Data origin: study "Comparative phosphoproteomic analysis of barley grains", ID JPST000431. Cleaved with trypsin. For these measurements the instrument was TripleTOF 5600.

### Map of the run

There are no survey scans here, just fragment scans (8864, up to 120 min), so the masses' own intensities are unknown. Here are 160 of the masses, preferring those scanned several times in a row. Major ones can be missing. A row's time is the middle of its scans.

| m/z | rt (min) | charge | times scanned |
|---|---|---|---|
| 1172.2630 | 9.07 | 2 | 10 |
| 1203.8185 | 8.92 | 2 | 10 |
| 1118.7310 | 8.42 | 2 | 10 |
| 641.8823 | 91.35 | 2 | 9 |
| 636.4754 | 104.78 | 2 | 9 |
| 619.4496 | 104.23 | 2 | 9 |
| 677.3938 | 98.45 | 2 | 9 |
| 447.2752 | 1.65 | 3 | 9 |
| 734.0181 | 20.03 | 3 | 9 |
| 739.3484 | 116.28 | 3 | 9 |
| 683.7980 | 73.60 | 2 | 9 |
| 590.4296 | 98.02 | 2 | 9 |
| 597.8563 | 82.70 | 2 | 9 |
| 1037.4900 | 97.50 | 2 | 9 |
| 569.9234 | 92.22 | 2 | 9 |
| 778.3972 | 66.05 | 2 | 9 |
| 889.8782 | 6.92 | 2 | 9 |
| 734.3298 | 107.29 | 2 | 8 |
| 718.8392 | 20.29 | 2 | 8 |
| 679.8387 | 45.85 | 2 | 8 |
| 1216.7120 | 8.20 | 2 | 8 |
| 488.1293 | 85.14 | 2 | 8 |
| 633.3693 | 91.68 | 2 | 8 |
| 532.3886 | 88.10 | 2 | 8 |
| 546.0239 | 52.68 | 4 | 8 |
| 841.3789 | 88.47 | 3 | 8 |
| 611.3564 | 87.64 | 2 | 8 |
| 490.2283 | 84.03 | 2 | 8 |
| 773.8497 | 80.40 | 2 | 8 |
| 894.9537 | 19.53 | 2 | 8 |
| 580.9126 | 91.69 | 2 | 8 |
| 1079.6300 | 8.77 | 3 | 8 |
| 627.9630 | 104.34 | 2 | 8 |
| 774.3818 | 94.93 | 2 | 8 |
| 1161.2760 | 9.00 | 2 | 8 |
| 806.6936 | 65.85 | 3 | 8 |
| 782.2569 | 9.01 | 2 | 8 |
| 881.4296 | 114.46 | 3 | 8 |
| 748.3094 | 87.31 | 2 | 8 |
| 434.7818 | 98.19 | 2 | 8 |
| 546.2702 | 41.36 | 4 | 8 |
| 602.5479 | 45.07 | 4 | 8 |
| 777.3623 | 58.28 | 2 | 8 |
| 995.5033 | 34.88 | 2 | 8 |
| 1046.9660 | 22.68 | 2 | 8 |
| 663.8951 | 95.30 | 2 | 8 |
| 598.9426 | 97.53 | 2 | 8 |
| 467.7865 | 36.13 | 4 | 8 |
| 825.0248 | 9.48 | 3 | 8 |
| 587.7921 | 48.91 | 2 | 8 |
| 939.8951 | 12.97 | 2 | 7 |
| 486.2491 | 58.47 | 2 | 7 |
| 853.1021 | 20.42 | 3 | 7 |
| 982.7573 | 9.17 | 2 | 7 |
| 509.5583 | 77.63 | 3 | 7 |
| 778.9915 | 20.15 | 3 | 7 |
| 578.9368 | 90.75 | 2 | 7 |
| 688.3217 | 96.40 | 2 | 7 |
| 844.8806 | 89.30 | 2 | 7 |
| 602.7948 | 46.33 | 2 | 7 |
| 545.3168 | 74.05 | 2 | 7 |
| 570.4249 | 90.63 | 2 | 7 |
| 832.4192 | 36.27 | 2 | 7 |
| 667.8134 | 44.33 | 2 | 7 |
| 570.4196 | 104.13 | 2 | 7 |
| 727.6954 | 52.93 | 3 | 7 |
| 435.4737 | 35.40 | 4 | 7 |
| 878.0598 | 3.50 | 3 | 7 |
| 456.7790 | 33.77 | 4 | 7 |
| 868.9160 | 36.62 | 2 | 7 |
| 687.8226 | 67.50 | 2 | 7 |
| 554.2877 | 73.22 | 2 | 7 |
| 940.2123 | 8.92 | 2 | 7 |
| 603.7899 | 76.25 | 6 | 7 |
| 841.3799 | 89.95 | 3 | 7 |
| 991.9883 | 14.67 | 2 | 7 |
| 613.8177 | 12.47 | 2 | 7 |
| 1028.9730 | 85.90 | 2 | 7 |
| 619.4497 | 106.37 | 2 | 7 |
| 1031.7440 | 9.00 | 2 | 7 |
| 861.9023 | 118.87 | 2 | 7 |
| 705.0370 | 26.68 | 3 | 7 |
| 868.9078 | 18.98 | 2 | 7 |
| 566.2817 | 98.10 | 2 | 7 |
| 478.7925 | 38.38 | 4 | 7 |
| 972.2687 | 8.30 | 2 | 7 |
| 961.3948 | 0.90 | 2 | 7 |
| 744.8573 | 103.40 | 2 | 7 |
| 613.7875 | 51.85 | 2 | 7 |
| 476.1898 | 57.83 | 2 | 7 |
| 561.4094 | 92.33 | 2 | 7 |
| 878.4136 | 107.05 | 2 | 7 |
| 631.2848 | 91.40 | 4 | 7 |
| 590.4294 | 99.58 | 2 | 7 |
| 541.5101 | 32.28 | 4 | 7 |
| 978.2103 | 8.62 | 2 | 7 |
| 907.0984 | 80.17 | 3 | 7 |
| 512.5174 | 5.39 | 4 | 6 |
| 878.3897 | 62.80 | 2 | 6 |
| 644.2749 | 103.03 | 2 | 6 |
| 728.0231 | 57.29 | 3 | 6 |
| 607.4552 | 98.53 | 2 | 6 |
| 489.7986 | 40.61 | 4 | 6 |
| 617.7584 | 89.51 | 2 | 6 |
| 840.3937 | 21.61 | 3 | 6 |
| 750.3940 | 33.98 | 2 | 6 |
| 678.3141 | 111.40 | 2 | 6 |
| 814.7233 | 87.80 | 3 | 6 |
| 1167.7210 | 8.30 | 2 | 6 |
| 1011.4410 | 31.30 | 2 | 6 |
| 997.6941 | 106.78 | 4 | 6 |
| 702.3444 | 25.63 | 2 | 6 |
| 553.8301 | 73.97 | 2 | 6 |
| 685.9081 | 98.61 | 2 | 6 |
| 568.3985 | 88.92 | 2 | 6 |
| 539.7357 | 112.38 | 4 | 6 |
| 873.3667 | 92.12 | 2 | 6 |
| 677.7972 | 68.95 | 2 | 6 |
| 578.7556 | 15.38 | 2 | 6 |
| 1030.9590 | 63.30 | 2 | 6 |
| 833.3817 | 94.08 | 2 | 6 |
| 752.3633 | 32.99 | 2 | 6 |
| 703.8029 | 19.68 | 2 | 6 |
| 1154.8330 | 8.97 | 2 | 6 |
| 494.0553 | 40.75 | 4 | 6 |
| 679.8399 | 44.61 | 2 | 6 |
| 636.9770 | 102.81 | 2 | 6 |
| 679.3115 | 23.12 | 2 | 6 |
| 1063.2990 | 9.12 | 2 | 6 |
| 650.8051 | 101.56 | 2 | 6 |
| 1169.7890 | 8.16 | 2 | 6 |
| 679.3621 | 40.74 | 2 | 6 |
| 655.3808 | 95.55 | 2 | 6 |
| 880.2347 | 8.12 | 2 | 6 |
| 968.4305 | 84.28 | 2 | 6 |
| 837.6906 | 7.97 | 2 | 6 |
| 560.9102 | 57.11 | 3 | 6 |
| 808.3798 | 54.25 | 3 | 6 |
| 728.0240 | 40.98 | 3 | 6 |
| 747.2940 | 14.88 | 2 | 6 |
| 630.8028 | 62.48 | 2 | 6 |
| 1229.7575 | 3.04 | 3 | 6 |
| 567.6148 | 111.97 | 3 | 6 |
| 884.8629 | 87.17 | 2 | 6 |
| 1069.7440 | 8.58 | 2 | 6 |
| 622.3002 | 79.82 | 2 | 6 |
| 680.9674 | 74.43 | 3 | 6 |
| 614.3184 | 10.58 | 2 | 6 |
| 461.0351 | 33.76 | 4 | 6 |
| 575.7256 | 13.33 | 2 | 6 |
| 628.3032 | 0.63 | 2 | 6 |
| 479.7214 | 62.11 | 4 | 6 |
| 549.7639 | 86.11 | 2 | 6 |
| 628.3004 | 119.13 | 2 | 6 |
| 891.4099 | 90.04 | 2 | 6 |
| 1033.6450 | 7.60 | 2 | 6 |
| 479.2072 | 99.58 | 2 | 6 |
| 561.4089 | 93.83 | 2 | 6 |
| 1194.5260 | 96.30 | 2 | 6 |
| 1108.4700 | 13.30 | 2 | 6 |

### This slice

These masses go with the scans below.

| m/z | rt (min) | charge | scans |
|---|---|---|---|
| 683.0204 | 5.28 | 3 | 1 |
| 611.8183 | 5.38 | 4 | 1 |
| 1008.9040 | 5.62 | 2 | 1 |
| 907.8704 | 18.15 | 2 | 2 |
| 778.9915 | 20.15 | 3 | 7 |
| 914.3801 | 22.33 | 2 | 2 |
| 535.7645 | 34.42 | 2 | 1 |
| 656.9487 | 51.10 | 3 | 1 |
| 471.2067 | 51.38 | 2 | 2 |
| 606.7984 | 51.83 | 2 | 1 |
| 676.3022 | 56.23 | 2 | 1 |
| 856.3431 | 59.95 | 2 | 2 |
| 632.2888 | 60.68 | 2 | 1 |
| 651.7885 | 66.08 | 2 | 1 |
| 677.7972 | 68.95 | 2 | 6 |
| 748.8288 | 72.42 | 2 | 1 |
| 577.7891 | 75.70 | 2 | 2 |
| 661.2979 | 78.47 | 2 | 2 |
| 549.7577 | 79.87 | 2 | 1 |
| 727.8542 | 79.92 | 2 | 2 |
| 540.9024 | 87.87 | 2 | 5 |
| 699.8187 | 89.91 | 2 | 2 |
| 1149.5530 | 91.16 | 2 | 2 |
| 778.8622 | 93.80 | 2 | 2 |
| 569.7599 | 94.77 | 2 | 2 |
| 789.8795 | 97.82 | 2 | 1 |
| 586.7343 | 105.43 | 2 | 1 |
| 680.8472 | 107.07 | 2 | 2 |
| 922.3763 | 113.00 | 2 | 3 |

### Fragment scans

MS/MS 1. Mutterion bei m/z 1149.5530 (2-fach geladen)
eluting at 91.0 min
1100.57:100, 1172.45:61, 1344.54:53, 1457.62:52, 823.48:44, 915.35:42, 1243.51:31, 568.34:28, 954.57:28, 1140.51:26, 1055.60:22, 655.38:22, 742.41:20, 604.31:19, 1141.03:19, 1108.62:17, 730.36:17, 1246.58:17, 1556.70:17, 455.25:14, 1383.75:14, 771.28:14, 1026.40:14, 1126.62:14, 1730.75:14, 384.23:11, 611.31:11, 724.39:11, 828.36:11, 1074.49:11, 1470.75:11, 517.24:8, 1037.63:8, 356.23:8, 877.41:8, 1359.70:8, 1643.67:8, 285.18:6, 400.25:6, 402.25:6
Candidates:
1) AAAVAALSSVLTAEQSGS(+79.97)SDNLR [fair]
2) AAAVAALSSVLTAEQSGSS(+79.97)DNLR [speculative]
3) AAAVAALSSVLTAEQS(+79.97)GSSDNLR [speculative]
Peak identities for the leading candidate: 402.25 is y3 +NLR; 604.31 is y5 +SD; 915.35 is y8 +SGS(+79.97); 1172.45 is y10 +EQ; 1243.51 is y11 +A; 1344.54 is y12 +T; 1457.62 is y13 +L; 1556.70 is y14 +V; 1730.75 is y16 +SS; 384.23 is b5; 455.25 is b6 +A; 568.34 is b7 +L; 655.38 is b8 +S; 742.41 is b9 +S; 954.57 is b11 +VL; 1055.60 is b12 +T; 1383.75 is b15 +AEQ; 1026.40 is y9-NH3; 1074.49 is y10-H3PO4; 1246.58 is y12-H3PO4; 724.39 is b9-H2O; 823.48 is b10-H2O; 1108.62 is b13-H2O; 356.23 is a5; 1100.57 is prec-H3PO4^2; 1141.03 is prec-NH3^2

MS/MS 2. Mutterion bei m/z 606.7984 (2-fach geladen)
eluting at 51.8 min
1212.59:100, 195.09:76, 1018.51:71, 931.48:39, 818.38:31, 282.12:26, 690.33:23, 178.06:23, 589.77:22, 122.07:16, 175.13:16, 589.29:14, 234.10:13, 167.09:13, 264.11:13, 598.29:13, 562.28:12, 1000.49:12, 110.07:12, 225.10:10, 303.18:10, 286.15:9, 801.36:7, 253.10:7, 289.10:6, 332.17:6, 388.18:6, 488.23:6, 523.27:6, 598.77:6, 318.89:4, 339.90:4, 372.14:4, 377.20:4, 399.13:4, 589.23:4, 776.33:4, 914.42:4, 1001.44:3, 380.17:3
Candidates:
1) GHSLQQC(+57.02)VQR [firm]
Peak identities: 303.18 is y2 +QR; 562.28 is y4 +C(+57.02)V; 690.33 is y5 +Q; 818.38 is y6 +Q; 931.48 is y7 +L; 1018.51 is y8 +S; 195.09 is b2 +GH; 282.12 is b3 +S; 523.27 is b5 +LQ; 286.15 is y2-NH3; 801.36 is y6-NH3; 1000.49 is y8-H2O; 264.11 is b3-H2O; 377.20 is b4-H2O; 167.09 is a2; 598.29 is prec-NH3^2; 1212.59 is prec; 289.10 is QC(+57.02) internal; 110.07 is imm H

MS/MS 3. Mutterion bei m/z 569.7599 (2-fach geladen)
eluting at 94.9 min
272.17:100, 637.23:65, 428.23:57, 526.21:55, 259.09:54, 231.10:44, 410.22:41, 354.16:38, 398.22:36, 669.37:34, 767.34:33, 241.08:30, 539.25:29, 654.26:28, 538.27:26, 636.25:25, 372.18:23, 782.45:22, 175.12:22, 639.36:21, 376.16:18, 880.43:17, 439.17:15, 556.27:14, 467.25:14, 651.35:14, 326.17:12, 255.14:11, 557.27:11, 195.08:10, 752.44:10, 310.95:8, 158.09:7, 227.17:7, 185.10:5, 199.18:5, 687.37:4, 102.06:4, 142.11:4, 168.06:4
Candidates:
1) EELLQSS(+79.97)PR [firm]
Peak identities: 175.12 is y1 +R; 272.17 is y2 +P; 439.17 is y3 +S(+79.97); 526.21 is y4 +S; 654.26 is y5 +Q; 767.34 is y6 +L; 880.43 is y7 +L; 259.09 is b2 +EE; 372.18 is b3 +L; 158.09 is y1-NH3; 255.14 is y2-NH3; 428.23 is y4-H3PO4; 556.27 is y5-H3PO4; 636.25 is y5-H2O; 637.23 is y5-NH3; 669.37 is y6-H3PO4; 782.45 is y7-H3PO4; 241.08 is b2-H2O; 354.16 is b3-H2O; 467.25 is b4-H2O; 231.10 is a2

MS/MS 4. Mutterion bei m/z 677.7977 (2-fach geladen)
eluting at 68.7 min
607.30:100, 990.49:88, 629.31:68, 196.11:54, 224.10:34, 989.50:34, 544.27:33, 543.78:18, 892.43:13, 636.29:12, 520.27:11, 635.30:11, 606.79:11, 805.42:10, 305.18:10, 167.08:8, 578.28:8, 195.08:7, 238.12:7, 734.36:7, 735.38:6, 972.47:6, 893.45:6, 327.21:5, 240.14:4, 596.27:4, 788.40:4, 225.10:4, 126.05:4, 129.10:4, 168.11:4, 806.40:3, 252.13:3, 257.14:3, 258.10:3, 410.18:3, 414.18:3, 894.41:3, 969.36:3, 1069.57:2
Candidates:
1) TS(+79.97)PPSAVDGSASAK [good]
2) T(+79.97)SPPSAVDGSASAK [speculative]
Peak identities for the leading candidate: 305.18 is y3 +SAK; 520.27 is y6 +GSA; 635.30 is y7 +D; 734.36 is y8 +V; 805.42 is y9 +A; 892.43 is y10 +S; 989.50 is y11 +P; 543.78 is y12^2 +P; 972.47 is y11-NH3; 578.28 is y13-H3PO4^2

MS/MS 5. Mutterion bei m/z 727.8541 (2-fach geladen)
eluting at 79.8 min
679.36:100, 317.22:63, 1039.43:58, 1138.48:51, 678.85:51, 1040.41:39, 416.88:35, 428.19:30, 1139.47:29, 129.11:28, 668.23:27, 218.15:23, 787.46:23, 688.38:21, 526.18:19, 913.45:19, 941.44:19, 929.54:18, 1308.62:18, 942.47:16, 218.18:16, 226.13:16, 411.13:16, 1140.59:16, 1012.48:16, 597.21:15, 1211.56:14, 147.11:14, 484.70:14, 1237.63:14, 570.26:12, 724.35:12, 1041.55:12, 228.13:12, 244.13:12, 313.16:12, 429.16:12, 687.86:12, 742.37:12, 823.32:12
Candidates:
1) SRS(+79.97)DAAATAGAVVAK [good]
2) S(+79.97)RSDAAATAGAVVAK [speculative]
Peak identities for the leading candidate: 147.11 is y1 +K; 218.15 is y2 +A; 317.22 is y3 +V; 787.46 is y9; 929.54 is y11 +AA; 1211.56 is y13 +S(+79.97)D; 411.13 is b3 +SRS(+79.97); 597.21 is b5 +DA; 668.23 is b6 +A; 484.70 is b10^2; 1039.43 is b11 +A; 1138.48 is b12 +V; 226.13 is b2-H2O; 313.16 is b3-H3PO4; 428.19 is b4-H3PO4; 570.26 is b6-H3PO4; 941.44 is b11-H3PO4

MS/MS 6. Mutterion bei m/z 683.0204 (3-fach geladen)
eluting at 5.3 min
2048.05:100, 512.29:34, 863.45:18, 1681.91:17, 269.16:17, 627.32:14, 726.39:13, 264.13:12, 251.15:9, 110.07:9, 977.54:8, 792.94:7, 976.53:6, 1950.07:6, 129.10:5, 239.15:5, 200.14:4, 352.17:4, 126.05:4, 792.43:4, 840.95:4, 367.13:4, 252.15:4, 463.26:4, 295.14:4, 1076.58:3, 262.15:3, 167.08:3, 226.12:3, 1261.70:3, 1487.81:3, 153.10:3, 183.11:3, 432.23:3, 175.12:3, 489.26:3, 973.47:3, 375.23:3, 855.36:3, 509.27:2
Candidates:
1) KAS(+79.97)PPPQSVVLHVDHLSR [firm]
Peak identities: 175.12 is y1 +R; 262.15 is y2 +S; 375.23 is y3 +L; 512.29 is y4 +H; 627.32 is y5 +D; 726.39 is y6 +V; 863.45 is y7 +H; 432.23 is y7^2; 976.53 is y8 +L; 1261.70 is y11 +SVV; 792.43 is y14^2 +PPQ; 840.95 is y15^2 +P; 200.14 is b2 +KA; 367.13 is b3 +S(+79.97); 183.11 is b2-NH3; 269.16 is b3-H3PO4; 463.26 is b5-H3PO4; 855.36 is b8-H2O; 251.15 is LH internal; 509.27 is PPQSV internal; 110.07 is imm H

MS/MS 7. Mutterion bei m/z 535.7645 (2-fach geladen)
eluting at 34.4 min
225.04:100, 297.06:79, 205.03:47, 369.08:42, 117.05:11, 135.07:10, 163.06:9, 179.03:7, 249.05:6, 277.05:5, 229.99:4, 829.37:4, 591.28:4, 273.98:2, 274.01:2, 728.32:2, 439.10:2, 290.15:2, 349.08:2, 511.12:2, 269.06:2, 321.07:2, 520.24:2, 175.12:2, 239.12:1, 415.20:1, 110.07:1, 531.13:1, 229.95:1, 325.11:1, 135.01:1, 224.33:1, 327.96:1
Candidates:
1) AAVTHATEDR [fair]
Peak identities: 175.12 is y1 +R; 290.15 is y2 +D; 520.24 is y4 +TE; 591.28 is y5 +A; 728.32 is y6 +H; 829.37 is y7 +T; 415.20 is y7^2; 110.07 is imm H

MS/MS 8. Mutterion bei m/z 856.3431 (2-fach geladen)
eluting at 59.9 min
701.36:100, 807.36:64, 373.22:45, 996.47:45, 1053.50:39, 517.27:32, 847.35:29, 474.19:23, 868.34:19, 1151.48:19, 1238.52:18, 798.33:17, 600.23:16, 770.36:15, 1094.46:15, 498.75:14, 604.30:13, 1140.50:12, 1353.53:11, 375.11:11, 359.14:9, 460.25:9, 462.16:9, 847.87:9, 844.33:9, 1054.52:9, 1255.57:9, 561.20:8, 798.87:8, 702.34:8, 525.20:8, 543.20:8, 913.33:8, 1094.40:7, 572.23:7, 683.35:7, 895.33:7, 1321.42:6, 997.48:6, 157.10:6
Candidates:
1) VGSDDSGPES(+79.97)PSGSPTR [firm]
Peak identities: 373.22 is y3 +PTR; 460.25 is y4 +S; 517.27 is y5 +G; 604.30 is y6 +S; 701.36 is y7 +P; 1094.46 is y10 +PES(+79.97); 1151.48 is y11 +G; 1238.52 is y12 +S; 1353.53 is y13 +D; 157.10 is b2 +VG; 474.19 is b5 +SDD; 844.33 is b9; 683.35 is y7-H2O; 996.47 is y10-H3PO4; 498.75 is y10-H3PO4^2; 1053.50 is y11-H3PO4; 1255.57 is y13-H3PO4; 543.20 is b6-H2O; 600.23 is b7-H2O; 807.36 is prec-H3PO4^2; 847.35 is prec-H2O^2

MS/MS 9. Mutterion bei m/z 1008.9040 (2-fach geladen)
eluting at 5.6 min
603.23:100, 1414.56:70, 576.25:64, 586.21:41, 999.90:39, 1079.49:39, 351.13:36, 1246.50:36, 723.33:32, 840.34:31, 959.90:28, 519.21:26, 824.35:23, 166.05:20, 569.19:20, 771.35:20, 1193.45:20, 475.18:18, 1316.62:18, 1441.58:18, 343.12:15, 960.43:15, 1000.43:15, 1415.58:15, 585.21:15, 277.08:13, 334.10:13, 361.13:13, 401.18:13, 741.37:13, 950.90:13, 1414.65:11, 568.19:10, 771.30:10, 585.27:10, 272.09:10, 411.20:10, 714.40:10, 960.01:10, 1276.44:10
Candidates:
1) DSSANQPAS(+79.97)PGTTFGPAGQM(+15.99) [good]
Peak identities: 166.05 is y1 +M(+15.99); 351.13 is y3 +GQ; 519.21 is y5 +PA; 576.25 is y6 +G; 824.35 is y8 +TF; 1079.49 is y11 +PGT; 1246.50 is y12 +S(+79.97); 1414.56 is y14 +PA; 361.13 is b4; 475.18 is b5 +N; 603.23 is b6 +Q; 1193.45 is b12; 1441.58 is b14 +TF; 277.08 is y2-NH3; 1316.62 is y14-H3PO4; 272.09 is b3-H2O; 343.12 is b4-H2O; 585.21 is b6-H2O; 586.21 is b6-NH3; 840.34 is b9-H3PO4; 959.90 is prec-H3PO4^2; 999.90 is prec-H2O^2; 411.20 is ANQP internal

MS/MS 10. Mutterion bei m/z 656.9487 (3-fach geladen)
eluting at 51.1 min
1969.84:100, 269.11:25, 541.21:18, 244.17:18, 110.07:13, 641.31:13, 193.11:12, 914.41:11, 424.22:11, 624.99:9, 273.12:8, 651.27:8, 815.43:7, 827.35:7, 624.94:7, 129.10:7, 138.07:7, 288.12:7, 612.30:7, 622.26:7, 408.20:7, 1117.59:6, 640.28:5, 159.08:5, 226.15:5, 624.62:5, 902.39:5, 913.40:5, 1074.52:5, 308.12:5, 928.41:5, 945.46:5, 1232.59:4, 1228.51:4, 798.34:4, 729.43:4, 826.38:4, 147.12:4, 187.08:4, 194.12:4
Candidates:
1) HMTNGVTGEESSAKES(+79.97)PK [good]
Peak identities: 244.17 is y2 +PK; 826.38 is y7; 913.40 is y8 +S; 1228.51 is y11 +GEE; 269.11 is b2 +HM; 541.21 is b5 +TNG; 640.28 is b6 +V; 651.27 is b13^2; 815.43 is y8-H3PO4; 273.12 is TNG internal; 110.07 is imm H

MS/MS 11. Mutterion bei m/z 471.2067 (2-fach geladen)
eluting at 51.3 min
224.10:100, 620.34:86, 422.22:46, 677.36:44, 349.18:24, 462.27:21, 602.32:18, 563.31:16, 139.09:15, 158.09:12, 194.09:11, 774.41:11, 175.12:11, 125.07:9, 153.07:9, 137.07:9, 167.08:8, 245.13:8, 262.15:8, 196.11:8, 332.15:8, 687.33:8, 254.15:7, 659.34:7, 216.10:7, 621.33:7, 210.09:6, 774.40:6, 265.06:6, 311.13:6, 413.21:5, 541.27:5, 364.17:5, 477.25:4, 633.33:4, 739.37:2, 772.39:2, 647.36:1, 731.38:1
Candidates:
1) S(+79.97)PGGTLSSR [firm]
Peak identities: 175.12 is y1 +R; 262.15 is y2 +S; 349.18 is y3 +S; 462.27 is y4 +L; 563.31 is y5 +T; 620.34 is y6 +G; 677.36 is y7 +G; 774.41 is y8 +P; 265.06 is b2 +S(+79.97)P; 158.09 is y1-NH3; 245.13 is y2-NH3; 332.15 is y3-NH3; 602.32 is y6-H2O; 659.34 is y7-H2O; 167.08 is b2-H3PO4; 224.10 is b3-H3PO4; 422.22 is prec-H3PO4^2; 216.10 is GGT internal

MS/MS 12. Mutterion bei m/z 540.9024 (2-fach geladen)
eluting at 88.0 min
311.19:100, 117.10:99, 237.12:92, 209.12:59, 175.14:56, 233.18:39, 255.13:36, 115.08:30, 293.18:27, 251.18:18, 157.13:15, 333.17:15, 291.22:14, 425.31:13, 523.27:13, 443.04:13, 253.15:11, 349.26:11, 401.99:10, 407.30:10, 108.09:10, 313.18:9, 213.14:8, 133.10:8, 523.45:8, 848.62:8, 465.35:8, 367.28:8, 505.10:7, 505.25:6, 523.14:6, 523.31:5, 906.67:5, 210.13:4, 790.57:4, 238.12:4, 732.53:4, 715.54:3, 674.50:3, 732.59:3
Candidates: unknown

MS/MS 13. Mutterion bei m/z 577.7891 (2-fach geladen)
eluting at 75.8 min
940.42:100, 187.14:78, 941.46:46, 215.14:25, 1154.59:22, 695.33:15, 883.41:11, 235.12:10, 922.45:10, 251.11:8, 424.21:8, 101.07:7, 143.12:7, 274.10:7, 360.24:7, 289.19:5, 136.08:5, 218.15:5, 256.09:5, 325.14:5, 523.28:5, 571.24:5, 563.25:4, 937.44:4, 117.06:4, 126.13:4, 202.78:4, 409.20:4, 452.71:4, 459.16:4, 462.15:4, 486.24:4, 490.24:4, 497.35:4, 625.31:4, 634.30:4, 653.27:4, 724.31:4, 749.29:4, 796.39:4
Candidates:
1) TLGSTGDYAAAK [firm]
Peak identities: 218.15 is y2 +AK; 289.19 is y3 +A; 695.33 is y7; 796.39 is y8 +T; 883.41 is y9 +S; 940.42 is y10 +G; 215.14 is b2 +TL; 937.44 is b10; 187.14 is a2; 256.09 is TGD-H2O internal; 274.10 is TGD internal

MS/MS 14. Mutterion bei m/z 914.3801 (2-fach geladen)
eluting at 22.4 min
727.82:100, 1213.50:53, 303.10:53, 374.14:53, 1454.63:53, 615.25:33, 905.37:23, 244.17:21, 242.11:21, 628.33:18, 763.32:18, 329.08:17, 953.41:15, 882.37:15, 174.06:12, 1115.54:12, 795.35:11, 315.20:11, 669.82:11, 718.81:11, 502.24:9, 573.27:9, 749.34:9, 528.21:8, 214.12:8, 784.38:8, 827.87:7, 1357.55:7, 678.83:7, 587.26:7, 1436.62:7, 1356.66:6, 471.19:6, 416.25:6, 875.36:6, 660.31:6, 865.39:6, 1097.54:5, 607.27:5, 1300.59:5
Candidates:
1) (+42.01)-MEAPGSPYASS(+79.97)PDTAPK [good]
2) (+42.01)-MEAPGSPYAS(+79.97)SPDTAPK [speculative]
Peak identities for the leading candidate: 244.17 is y2 +PK; 315.20 is y3 +A; 416.25 is y4 +T; 628.33 is y6 +PD; 882.37 is y8 +SS(+79.97); 953.41 is y9 +A; 1213.50 is y11 +PY; 607.27 is y11^2; 1357.55 is y13 +GS; 1454.63 is y14 +P; 727.82 is y14^2; 763.32 is y15^2 +A; 827.87 is y16^2 +E; 174.06 is b1 +(+42.01)-M; 303.10 is b2 +E; 374.14 is b3 +A; 471.19 is b4 +P; 528.21 is b5 +G; 615.25 is b6 +S; 875.36 is b8 +PY; 784.38 is y8-H3PO4; 1115.54 is y11-H3PO4; 1356.66 is y14-H3PO4; 1436.62 is y14-H2O; 678.83 is y14-H3PO4^2; 718.81 is y14-H2O^2; 865.39 is prec-H3PO4^2; 905.37 is prec-H2O^2; 242.11 is PGS internal; 573.27 is PGSPYA internal

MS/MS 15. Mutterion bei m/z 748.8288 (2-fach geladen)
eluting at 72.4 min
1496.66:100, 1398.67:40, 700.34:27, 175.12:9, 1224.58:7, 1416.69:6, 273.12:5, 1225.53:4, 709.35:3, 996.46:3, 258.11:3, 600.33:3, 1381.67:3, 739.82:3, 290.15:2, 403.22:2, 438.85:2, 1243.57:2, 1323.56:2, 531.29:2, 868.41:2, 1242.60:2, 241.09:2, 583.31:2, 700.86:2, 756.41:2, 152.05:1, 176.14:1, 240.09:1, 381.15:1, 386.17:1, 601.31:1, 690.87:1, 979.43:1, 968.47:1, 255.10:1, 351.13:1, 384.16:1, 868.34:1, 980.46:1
Candidates:
1) (+42.01)-ASGQQERS(+79.97)QLDR [firm]
Peak identities: 175.12 is y1 +R; 290.15 is y2 +D; 531.29 is y4 +QL; 258.11 is b3 +(+42.01)-ASG; 386.17 is b4 +Q; 756.41 is y6-H3PO4; 868.41 is b8-H3PO4; 996.46 is b9-H3PO4; 1224.58 is b11-H3PO4; 739.82 is prec-H2O^2

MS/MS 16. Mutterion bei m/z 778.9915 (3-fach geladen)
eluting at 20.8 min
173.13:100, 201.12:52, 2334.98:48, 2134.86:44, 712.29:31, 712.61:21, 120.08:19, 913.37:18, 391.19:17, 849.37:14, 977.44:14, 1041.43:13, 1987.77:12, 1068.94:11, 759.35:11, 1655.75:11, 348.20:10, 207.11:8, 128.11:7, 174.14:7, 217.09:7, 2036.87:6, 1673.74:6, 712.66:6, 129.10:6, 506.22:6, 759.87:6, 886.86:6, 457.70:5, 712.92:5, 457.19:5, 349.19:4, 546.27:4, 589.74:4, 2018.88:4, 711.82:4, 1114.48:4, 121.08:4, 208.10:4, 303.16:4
Candidates:
1) TVFSESS(+79.97)PELHGAPM(+15.99)YDSER [tentative]
2) TVFSES(+79.97)SPELHGAPM(+15.99)YDSER [speculative]
3) TVFS(+79.97)ESSPELHGAPM(+15.99)YDSER [speculative]
Peak identities for the leading candidate: 391.19 is y3 +SER; 506.22 is y4 +D; 913.37 is y7 +PM(+15.99)Y; 457.19 is y7^2; 1041.43 is y9 +GA; 589.74 is y10^2 +H; 759.35 is y13^2 +PEL; 1987.77 is y17; 2134.86 is y18 +F; 201.12 is b2 +TV; 348.20 is b3 +F; 849.37 is y7-CH4SO; 977.44 is y9-CH4SO; 1114.48 is y10-CH4SO; 1673.74 is y15-H3PO4; 2036.87 is y18-H3PO4; 173.13 is a2; 120.08 is imm F

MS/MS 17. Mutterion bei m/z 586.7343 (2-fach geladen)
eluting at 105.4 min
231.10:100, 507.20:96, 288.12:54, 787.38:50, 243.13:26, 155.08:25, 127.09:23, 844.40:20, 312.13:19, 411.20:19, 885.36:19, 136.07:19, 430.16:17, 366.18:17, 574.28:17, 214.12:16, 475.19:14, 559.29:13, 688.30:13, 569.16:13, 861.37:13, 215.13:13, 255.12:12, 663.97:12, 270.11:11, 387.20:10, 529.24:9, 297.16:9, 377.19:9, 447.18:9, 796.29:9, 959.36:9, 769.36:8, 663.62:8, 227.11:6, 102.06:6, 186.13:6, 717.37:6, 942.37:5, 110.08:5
Candidates:
1) GGVYGGGS(+79.97)AVGPD [good]
Peak identities: 231.10 is y2 +PD; 288.12 is y3 +G; 387.20 is y4 +V; 796.29 is y9; 959.36 is y10 +Y; 214.12 is b3 +GGV; 377.19 is b4 +Y; 885.36 is b10; 942.37 is b11 +G; 270.11 is y3-H2O; 861.37 is y10-H3PO4; 688.30 is b9-H3PO4; 787.38 is b10-H3PO4; 844.40 is b11-H3PO4; 186.13 is a3; 127.09 is GP-CO internal; 155.08 is GP internal; 136.07 is imm Y

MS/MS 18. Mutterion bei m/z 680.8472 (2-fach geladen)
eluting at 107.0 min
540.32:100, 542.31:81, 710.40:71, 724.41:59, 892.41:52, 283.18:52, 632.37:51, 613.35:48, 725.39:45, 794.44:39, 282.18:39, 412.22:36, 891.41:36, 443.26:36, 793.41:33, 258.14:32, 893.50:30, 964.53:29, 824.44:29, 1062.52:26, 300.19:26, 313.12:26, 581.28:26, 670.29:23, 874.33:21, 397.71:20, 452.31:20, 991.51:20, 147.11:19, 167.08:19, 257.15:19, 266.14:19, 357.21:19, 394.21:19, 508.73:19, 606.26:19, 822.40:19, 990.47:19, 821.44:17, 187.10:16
Candidates:
1) ISVAVS(+79.97)PSPPAQK [firm]
Peak identities: 147.11 is y1 +K; 443.26 is y4 +PAQ; 540.32 is y5 +P; 724.41 is y7 +PS; 891.41 is y8 +S(+79.97); 990.47 is y9 +V; 300.19 is b3 +ISV; 258.14 is y2-NH3; 793.41 is y8-H3PO4; 282.18 is b3-H2O; 394.21 is PPAQ internal

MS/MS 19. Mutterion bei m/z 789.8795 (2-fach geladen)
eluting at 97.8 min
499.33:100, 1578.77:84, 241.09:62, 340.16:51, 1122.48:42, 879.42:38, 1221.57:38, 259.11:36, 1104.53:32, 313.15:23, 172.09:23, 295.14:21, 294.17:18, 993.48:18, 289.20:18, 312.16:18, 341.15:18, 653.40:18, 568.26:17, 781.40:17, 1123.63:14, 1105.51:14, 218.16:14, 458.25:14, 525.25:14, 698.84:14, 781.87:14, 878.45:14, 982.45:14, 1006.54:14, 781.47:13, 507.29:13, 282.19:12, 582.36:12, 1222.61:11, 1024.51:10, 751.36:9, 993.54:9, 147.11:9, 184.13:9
Candidates:
1) GNSVVENGAAT(+79.97)PLAAK [firm]
Peak identities: 147.11 is y1 +K; 499.33 is y5; 751.36 is y7 +AT(+79.97); 879.42 is y9 +GA; 993.48 is y10 +N; 1221.57 is y12 +VE; 259.11 is b3 +GNS; 582.36 is y6-H3PO4; 653.40 is y7-H3PO4; 1104.53 is y11-H2O; 1105.51 is y11-NH3; 1123.63 is y12-H3PO4; 241.09 is b3-H2O; 340.16 is b4-H2O; 341.15 is b4-NH3; 568.26 is b6-H2O; 982.45 is b11-H3PO4

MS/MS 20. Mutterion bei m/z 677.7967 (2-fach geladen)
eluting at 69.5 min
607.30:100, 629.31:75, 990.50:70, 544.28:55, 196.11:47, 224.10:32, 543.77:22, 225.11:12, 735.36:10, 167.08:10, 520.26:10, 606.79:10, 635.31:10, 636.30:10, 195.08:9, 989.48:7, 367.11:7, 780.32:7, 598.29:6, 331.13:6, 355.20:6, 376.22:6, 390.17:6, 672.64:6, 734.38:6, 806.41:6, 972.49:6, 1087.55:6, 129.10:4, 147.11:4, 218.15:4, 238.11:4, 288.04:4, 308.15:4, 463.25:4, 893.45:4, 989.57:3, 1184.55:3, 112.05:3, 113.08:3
The same precursor as scan 4. Recurring here: scan 4's y6, y7, y11 and y12^2.
Candidates:
1) TS(+79.97)PPSAVDGSASAK [fair]
2) T(+79.97)SPPSAVDGSASAK [speculative]
Peak identities for the leading candidate: 147.11 is y1 +K; 218.15 is y2 +A; 376.22 is y4 +AS; 463.25 is y5 +S; 520.26 is y6 +G; 635.31 is y7 +D; 734.38 is y8 +V; 989.48 is y11 +PSA; 543.77 is y12^2 +P

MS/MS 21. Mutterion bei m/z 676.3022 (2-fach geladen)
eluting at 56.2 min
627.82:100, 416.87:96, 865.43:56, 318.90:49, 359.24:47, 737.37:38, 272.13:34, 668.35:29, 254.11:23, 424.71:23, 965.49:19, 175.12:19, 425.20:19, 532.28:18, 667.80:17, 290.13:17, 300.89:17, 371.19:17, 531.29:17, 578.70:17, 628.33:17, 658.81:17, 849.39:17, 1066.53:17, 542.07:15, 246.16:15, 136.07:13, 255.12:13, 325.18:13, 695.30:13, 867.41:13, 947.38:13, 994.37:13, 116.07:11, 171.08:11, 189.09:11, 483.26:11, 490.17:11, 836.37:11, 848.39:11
Candidates:
1) STTVQS(+79.97)HGDLAR [firm]
Peak identities: 246.16 is y2 +AR; 359.24 is y3 +L; 531.29 is y5 +GD; 668.35 is y6 +H; 189.09 is b2 +ST; 290.13 is b3 +T; 737.37 is y7-H3PO4; 865.43 is y8-H3PO4; 171.08 is b2-H2O; 272.13 is b3-H2O; 371.19 is b4-H2O; 667.80 is prec-NH3^2

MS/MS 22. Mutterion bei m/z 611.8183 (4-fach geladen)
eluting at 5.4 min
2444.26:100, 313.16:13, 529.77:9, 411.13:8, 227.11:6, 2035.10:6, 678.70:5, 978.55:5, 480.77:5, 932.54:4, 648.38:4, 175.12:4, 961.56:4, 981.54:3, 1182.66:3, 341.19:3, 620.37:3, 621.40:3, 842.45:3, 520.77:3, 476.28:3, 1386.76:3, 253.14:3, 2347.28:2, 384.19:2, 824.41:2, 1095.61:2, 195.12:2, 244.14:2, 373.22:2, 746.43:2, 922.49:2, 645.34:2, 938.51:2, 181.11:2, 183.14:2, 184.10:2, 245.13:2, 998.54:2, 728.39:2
Candidates:
1) SRS(+79.97)PPRPSLPPPPPIGSSRPER [good]
Peak identities: 175.12 is y1 +R; 998.54 is y9; 1095.61 is y10 +P; 645.34 is y12^2 +PP; 1386.76 is y13 +P; 842.45 is y16^2 +PSL; 678.70 is y19^3 +PPR; 244.14 is b2 +SR; 411.13 is b3 +S(+79.97); 529.77 is b9^2; 384.19 is y3-NH3; 227.11 is b2-NH3; 313.16 is b3-H3PO4; 480.77 is b9-H3PO4^2; 2444.26 is prec; 648.38 is PPRPSL internal

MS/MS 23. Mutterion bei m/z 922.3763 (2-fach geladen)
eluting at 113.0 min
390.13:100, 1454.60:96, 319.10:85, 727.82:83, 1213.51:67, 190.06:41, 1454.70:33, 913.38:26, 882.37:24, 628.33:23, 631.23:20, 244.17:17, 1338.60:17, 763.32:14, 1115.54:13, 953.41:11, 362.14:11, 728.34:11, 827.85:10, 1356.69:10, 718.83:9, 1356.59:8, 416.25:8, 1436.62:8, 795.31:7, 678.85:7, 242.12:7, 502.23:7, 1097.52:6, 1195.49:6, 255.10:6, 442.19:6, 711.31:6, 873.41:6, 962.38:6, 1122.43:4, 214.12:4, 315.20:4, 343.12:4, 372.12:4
Against scan 14, the neutral mass is about 15.99 Da heavier. The peaks in common include scan 14's y6, y8, y9, y11, y14, y14^2, y15^2 and y16^2. Moved by the same mass: that scan's b1 to 190.06, b2 to 319.10, b3 to 390.13, b6 to 631.23.
Candidates:
1) (+42.01)-M(+15.99)EAPGSPYASS(+79.97)PDTAPK [good]
2) (+42.01)-M(+15.99)EAPGSPYAS(+79.97)SPDTAPK [speculative]
Peak identities for the leading candidate: 244.17 is y2 +PK; 315.20 is y3 +A; 416.25 is y4 +T; 628.33 is y6 +PD; 882.37 is y8 +SS(+79.97); 953.41 is y9 +A; 1213.51 is y11 +PY; 1454.60 is y14 +PGS; 727.82 is y14^2; 763.32 is y15^2 +A; 827.85 is y16^2 +E; 190.06 is b1 +(+42.01)-M(+15.99); 319.10 is b2 +E; 390.13 is b3 +A; 631.23 is b6 +PGS; 962.38 is b9 +PYA; 1115.54 is y11-H3PO4; 1195.49 is y11-H2O; 1436.62 is y14-H2O; 372.12 is b3-H2O; 362.14 is a3; 913.38 is prec-H2O^2; 502.23 is PGSPY internal

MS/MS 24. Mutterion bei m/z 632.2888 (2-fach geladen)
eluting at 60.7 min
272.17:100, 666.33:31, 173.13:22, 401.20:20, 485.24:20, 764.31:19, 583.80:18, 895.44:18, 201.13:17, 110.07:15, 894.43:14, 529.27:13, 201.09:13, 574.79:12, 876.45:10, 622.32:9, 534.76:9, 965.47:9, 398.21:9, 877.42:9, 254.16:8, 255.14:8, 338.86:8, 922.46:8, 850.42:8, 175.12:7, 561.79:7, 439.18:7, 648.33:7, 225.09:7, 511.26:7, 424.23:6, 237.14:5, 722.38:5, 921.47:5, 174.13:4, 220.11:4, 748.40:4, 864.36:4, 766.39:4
Candidates:
1) SLAEVHSTS(+79.97)PR [good]
Peak identities: 175.12 is y1 +R; 272.17 is y2 +P; 439.18 is y3 +S(+79.97); 764.31 is y6 +HST; 201.13 is b2 +SL; 401.20 is b4 +AE; 255.14 is y2-NH3; 529.27 is y5-H3PO4; 666.33 is y6-H3PO4; 965.47 is y9-H3PO4; 894.43 is b9-H3PO4; 173.13 is a2; 201.09 is AE internal; 110.07 is imm H

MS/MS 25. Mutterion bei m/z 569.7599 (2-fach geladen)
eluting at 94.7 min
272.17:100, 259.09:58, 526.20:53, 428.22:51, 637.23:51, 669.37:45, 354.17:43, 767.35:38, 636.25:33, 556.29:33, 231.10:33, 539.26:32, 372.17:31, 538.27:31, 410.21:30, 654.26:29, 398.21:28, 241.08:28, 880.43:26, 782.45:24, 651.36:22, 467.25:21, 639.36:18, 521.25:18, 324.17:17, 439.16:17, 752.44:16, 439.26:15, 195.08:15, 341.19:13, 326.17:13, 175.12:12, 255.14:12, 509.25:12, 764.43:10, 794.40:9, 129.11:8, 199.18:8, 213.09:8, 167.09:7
Same precursor as scan 3 and at about the same time. Shared peaks include scan 3's b3, y1, y2, y3, y4, y5, y6 and y7.
Candidates:
1) EELLQSS(+79.97)PR [firm]
Peak identities: 175.12 is y1 +R; 272.17 is y2 +P; 439.16 is y3 +S(+79.97); 526.20 is y4 +S; 654.26 is y5 +Q; 767.35 is y6 +L; 880.43 is y7 +L; 259.09 is b2 +EE; 372.17 is b3 +L; 255.14 is y2-NH3; 341.19 is y3-H3PO4; 428.22 is y4-H3PO4; 556.29 is y5-H3PO4; 636.25 is y5-H2O; 637.23 is y5-NH3; 669.37 is y6-H3PO4; 782.45 is y7-H3PO4; 241.08 is b2-H2O; 354.17 is b3-H2O; 467.25 is b4-H2O; 231.10 is a2

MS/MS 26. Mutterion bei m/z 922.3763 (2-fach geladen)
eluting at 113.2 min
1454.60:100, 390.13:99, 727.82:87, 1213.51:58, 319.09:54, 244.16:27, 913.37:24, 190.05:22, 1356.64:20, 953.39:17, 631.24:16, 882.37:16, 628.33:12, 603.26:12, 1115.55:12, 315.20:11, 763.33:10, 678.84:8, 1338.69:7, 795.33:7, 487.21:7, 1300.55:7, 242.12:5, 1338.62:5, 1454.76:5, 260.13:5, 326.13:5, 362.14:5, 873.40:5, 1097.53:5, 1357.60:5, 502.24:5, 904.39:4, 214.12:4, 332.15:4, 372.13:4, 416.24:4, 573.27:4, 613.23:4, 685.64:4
Same precursor as scan 23 and at about the same time. The peaks in common include that scan's y4, y6, y8, y9, y11, y14, y14^2 and y15^2.
Candidates:
1) (+42.01)-M(+15.99)EAPGSPYASS(+79.97)PDTAPK [firm]
Peak identities: 244.16 is y2 +PK; 315.20 is y3 +A; 416.24 is y4 +T; 628.33 is y6 +PD; 795.33 is y7 +S(+79.97); 882.37 is y8 +S; 953.39 is y9 +A; 1213.51 is y11 +PY; 1300.55 is y12 +S; 1454.60 is y14 +PG; 727.82 is y14^2; 763.33 is y15^2 +A; 190.05 is b1 +(+42.01)-M(+15.99); 319.09 is b2 +E; 390.13 is b3 +A; 631.24 is b6 +PGS; 1115.55 is y11-H3PO4; 1356.64 is y14-H3PO4; 678.84 is y14-H3PO4^2; 613.23 is b6-H2O; 362.14 is a3; 873.40 is prec-H3PO4^2; 913.37 is prec-H2O^2; 242.12 is PGS internal; 573.27 is PGSPYA internal

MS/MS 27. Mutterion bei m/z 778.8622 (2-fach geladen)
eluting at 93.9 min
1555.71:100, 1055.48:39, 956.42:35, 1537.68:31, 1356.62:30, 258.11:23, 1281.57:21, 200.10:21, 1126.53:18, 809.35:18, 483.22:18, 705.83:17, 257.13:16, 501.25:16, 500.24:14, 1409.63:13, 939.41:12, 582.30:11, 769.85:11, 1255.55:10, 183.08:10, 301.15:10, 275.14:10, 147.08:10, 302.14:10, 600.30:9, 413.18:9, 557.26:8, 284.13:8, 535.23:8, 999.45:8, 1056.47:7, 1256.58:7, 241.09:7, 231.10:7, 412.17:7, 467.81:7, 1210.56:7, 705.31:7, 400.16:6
Candidates: unidentified

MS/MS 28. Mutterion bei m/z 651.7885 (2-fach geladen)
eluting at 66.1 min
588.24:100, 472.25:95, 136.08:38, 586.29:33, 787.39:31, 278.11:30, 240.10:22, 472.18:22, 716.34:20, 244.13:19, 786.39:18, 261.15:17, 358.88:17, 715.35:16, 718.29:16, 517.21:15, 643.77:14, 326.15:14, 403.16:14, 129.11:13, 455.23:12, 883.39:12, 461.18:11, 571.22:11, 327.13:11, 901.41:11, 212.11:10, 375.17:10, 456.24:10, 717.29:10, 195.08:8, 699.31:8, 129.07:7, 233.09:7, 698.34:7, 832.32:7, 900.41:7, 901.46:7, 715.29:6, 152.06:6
Candidates:
1) (-17.03)-QQYNAENPNNK [firm]
Peak identities: 261.15 is y2 +NK; 472.25 is y4 +PN; 586.29 is y5 +N; 715.35 is y6 +E; 786.39 is y7 +A; 900.41 is y8 +N; 240.10 is b2 +(-17.03)-QQ; 403.16 is b3 +Y; 517.21 is b4 +N; 588.24 is b5 +A; 717.29 is b6 +E; 244.13 is y2-NH3; 883.39 is y8-NH3; 571.22 is b5-NH3; 212.11 is a2; 375.17 is a3; 278.11 is YN internal; 326.15 is NPN internal; 136.08 is imm Y

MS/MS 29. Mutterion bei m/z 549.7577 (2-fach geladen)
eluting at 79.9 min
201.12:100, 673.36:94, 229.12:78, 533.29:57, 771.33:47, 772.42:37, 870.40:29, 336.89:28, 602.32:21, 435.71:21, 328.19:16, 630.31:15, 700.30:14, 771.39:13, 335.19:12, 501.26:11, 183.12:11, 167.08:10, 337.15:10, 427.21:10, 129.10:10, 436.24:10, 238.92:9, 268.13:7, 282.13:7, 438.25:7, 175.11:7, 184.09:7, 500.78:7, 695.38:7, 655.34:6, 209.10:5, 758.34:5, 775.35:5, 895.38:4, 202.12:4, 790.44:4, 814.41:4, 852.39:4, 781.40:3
Candidates:
1) DLVAS(+79.97)PTSTK [firm]
Peak identities: 335.19 is y3 +STK; 436.24 is y4 +T; 533.29 is y5 +P; 700.30 is y6 +S(+79.97); 771.33 is y7 +A; 870.40 is y8 +V; 229.12 is b2 +DL; 328.19 is b3 +V; 129.10 is y1-H2O; 602.32 is y6-H3PO4; 673.36 is y7-H3PO4; 772.42 is y8-H3PO4; 852.39 is y8-H2O; 201.12 is a2; 500.78 is prec-H3PO4^2

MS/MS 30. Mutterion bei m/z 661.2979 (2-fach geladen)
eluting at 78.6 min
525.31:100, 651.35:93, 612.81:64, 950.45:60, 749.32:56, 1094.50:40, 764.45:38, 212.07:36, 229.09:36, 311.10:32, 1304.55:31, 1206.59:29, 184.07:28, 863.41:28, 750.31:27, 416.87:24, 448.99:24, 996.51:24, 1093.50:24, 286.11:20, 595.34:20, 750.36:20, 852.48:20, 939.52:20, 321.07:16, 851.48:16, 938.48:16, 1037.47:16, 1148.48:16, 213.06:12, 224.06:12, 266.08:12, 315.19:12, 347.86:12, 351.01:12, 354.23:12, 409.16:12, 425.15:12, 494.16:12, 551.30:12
Candidates:
1) NNGSSIGS(+79.97)PGPVR [firm]
Peak identities: 525.31 is y5; 749.32 is y7 +GS(+79.97); 1093.50 is y11; 229.09 is b2 +NN; 286.11 is b3 +G; 651.35 is y7-H3PO4; 764.45 is y8-H3PO4; 851.48 is y9-H3PO4; 212.07 is b2-NH3; 950.45 is b11-H3PO4

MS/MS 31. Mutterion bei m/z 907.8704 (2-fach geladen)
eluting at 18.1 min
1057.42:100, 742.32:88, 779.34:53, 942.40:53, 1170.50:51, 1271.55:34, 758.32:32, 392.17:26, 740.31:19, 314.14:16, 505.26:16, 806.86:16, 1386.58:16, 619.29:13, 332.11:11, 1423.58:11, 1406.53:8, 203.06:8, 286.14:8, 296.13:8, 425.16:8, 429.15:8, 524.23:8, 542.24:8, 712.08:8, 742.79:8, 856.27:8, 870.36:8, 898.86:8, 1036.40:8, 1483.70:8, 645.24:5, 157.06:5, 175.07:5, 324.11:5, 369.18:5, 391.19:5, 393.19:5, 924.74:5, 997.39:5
Candidates:
1) SDEPDTIDYC(+57.02)NLGC(+57.02)R [firm]
Peak identities: 392.17 is y3 +GC(+57.02)R; 505.26 is y4 +L; 619.29 is y5 +N; 779.34 is y6 +C(+57.02); 942.40 is y7 +Y; 1057.42 is y8 +D; 1170.50 is y9 +I; 1271.55 is y10 +T; 1386.58 is y11 +D; 742.32 is y12^2 +P; 806.86 is y13^2 +E; 332.11 is b3 +SDE; 645.24 is b6 +PDT; 758.32 is b7 +I; 1036.40 is b9 +DY; 1423.58 is b12 +C(+57.02)NL; 740.31 is b7-H2O; 1406.53 is b12-NH3; 175.07 is a2; 898.86 is prec-H2O^2; 314.14 is PDT internal

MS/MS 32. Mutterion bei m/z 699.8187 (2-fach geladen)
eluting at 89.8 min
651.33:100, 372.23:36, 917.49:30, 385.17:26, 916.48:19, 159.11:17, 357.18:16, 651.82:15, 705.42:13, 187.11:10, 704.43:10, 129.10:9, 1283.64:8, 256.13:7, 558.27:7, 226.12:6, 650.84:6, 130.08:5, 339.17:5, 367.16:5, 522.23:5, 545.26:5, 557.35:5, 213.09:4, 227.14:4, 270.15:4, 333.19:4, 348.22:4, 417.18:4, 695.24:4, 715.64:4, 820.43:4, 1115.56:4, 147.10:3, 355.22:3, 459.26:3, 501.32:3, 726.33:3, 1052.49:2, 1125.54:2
Candidates:
1) SVS(+79.97)EPDFGKPQK [good]
2) S(+79.97)VSEPDFGKPQK [speculative]
Peak identities for the leading candidate: 372.23 is y3 +PQK; 557.35 is y5 +GK; 704.43 is y6 +F; 916.48 is y8 +PD; 187.11 is b2 +SV; 695.24 is b6; 256.13 is b3-H3PO4; 385.17 is b4-H3PO4; 159.11 is a2; 650.84 is prec-H3PO4^2; 417.18 is PDFG internal

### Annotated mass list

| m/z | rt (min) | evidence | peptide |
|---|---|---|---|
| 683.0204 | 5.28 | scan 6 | KAS(+79.97)PPPQSVVLHVDHLSR |
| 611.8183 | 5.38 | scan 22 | SRS(+79.97)PPRPSLPPPPPIGSSRPER |
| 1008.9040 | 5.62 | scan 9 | DSSANQPAS(+79.97)PGTTFGPAGQM(+15.99) |
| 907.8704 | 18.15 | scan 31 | SDEPDTIDYC(+57.02)NLGC(+57.02)R |
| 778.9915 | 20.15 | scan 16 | TVFSESS(+79.97)PELHGAPM(+15.99)YDSER (site uncertain) |
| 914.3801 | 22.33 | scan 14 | (+42.01)-MEAPGSPYASS(+79.97)PDTAPK (site uncertain) |
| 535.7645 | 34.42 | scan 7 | AAVTHATEDR (uncertain) |
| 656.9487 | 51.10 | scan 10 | HMTNGVTGEESSAKES(+79.97)PK |
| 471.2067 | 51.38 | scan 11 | S(+79.97)PGGTLSSR |
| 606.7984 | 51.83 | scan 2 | GHSLQQC(+57.02)VQR |
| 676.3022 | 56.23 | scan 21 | STTVQS(+79.97)HGDLAR |
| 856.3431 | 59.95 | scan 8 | VGSDDSGPES(+79.97)PSGSPTR |
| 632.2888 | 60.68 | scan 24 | SLAEVHSTS(+79.97)PR |
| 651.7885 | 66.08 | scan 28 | (-17.03)-QQYNAENPNNK |
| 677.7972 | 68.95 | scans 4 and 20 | TS(+79.97)PPSAVDGSASAK (site uncertain) |
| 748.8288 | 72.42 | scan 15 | (+42.01)-ASGQQERS(+79.97)QLDR |
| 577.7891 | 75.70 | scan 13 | TLGSTGDYAAAK |
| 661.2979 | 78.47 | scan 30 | NNGSSIGS(+79.97)PGPVR |
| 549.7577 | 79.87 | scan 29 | DLVAS(+79.97)PTSTK |
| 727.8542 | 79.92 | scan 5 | SRS(+79.97)DAAATAGAVVAK (site uncertain) |
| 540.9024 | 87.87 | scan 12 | not assigned |
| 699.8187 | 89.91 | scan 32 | SVS(+79.97)EPDFGKPQK (site uncertain) |
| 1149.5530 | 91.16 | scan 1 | AAAVAALSSVLTAEQSGS(+79.97)SDNLR (site uncertain) |
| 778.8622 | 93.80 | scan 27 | not assigned |
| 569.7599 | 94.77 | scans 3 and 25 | EELLQSS(+79.97)PR |
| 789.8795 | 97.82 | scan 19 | GNSVVENGAAT(+79.97)PLAAK |
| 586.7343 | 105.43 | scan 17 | GGVYGGGS(+79.97)AVGPD |
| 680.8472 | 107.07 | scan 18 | ISVAVS(+79.97)PSPPAQK |
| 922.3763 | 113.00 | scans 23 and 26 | (+42.01)-M(+15.99)EAPGSPYASS(+79.97)PDTAPK |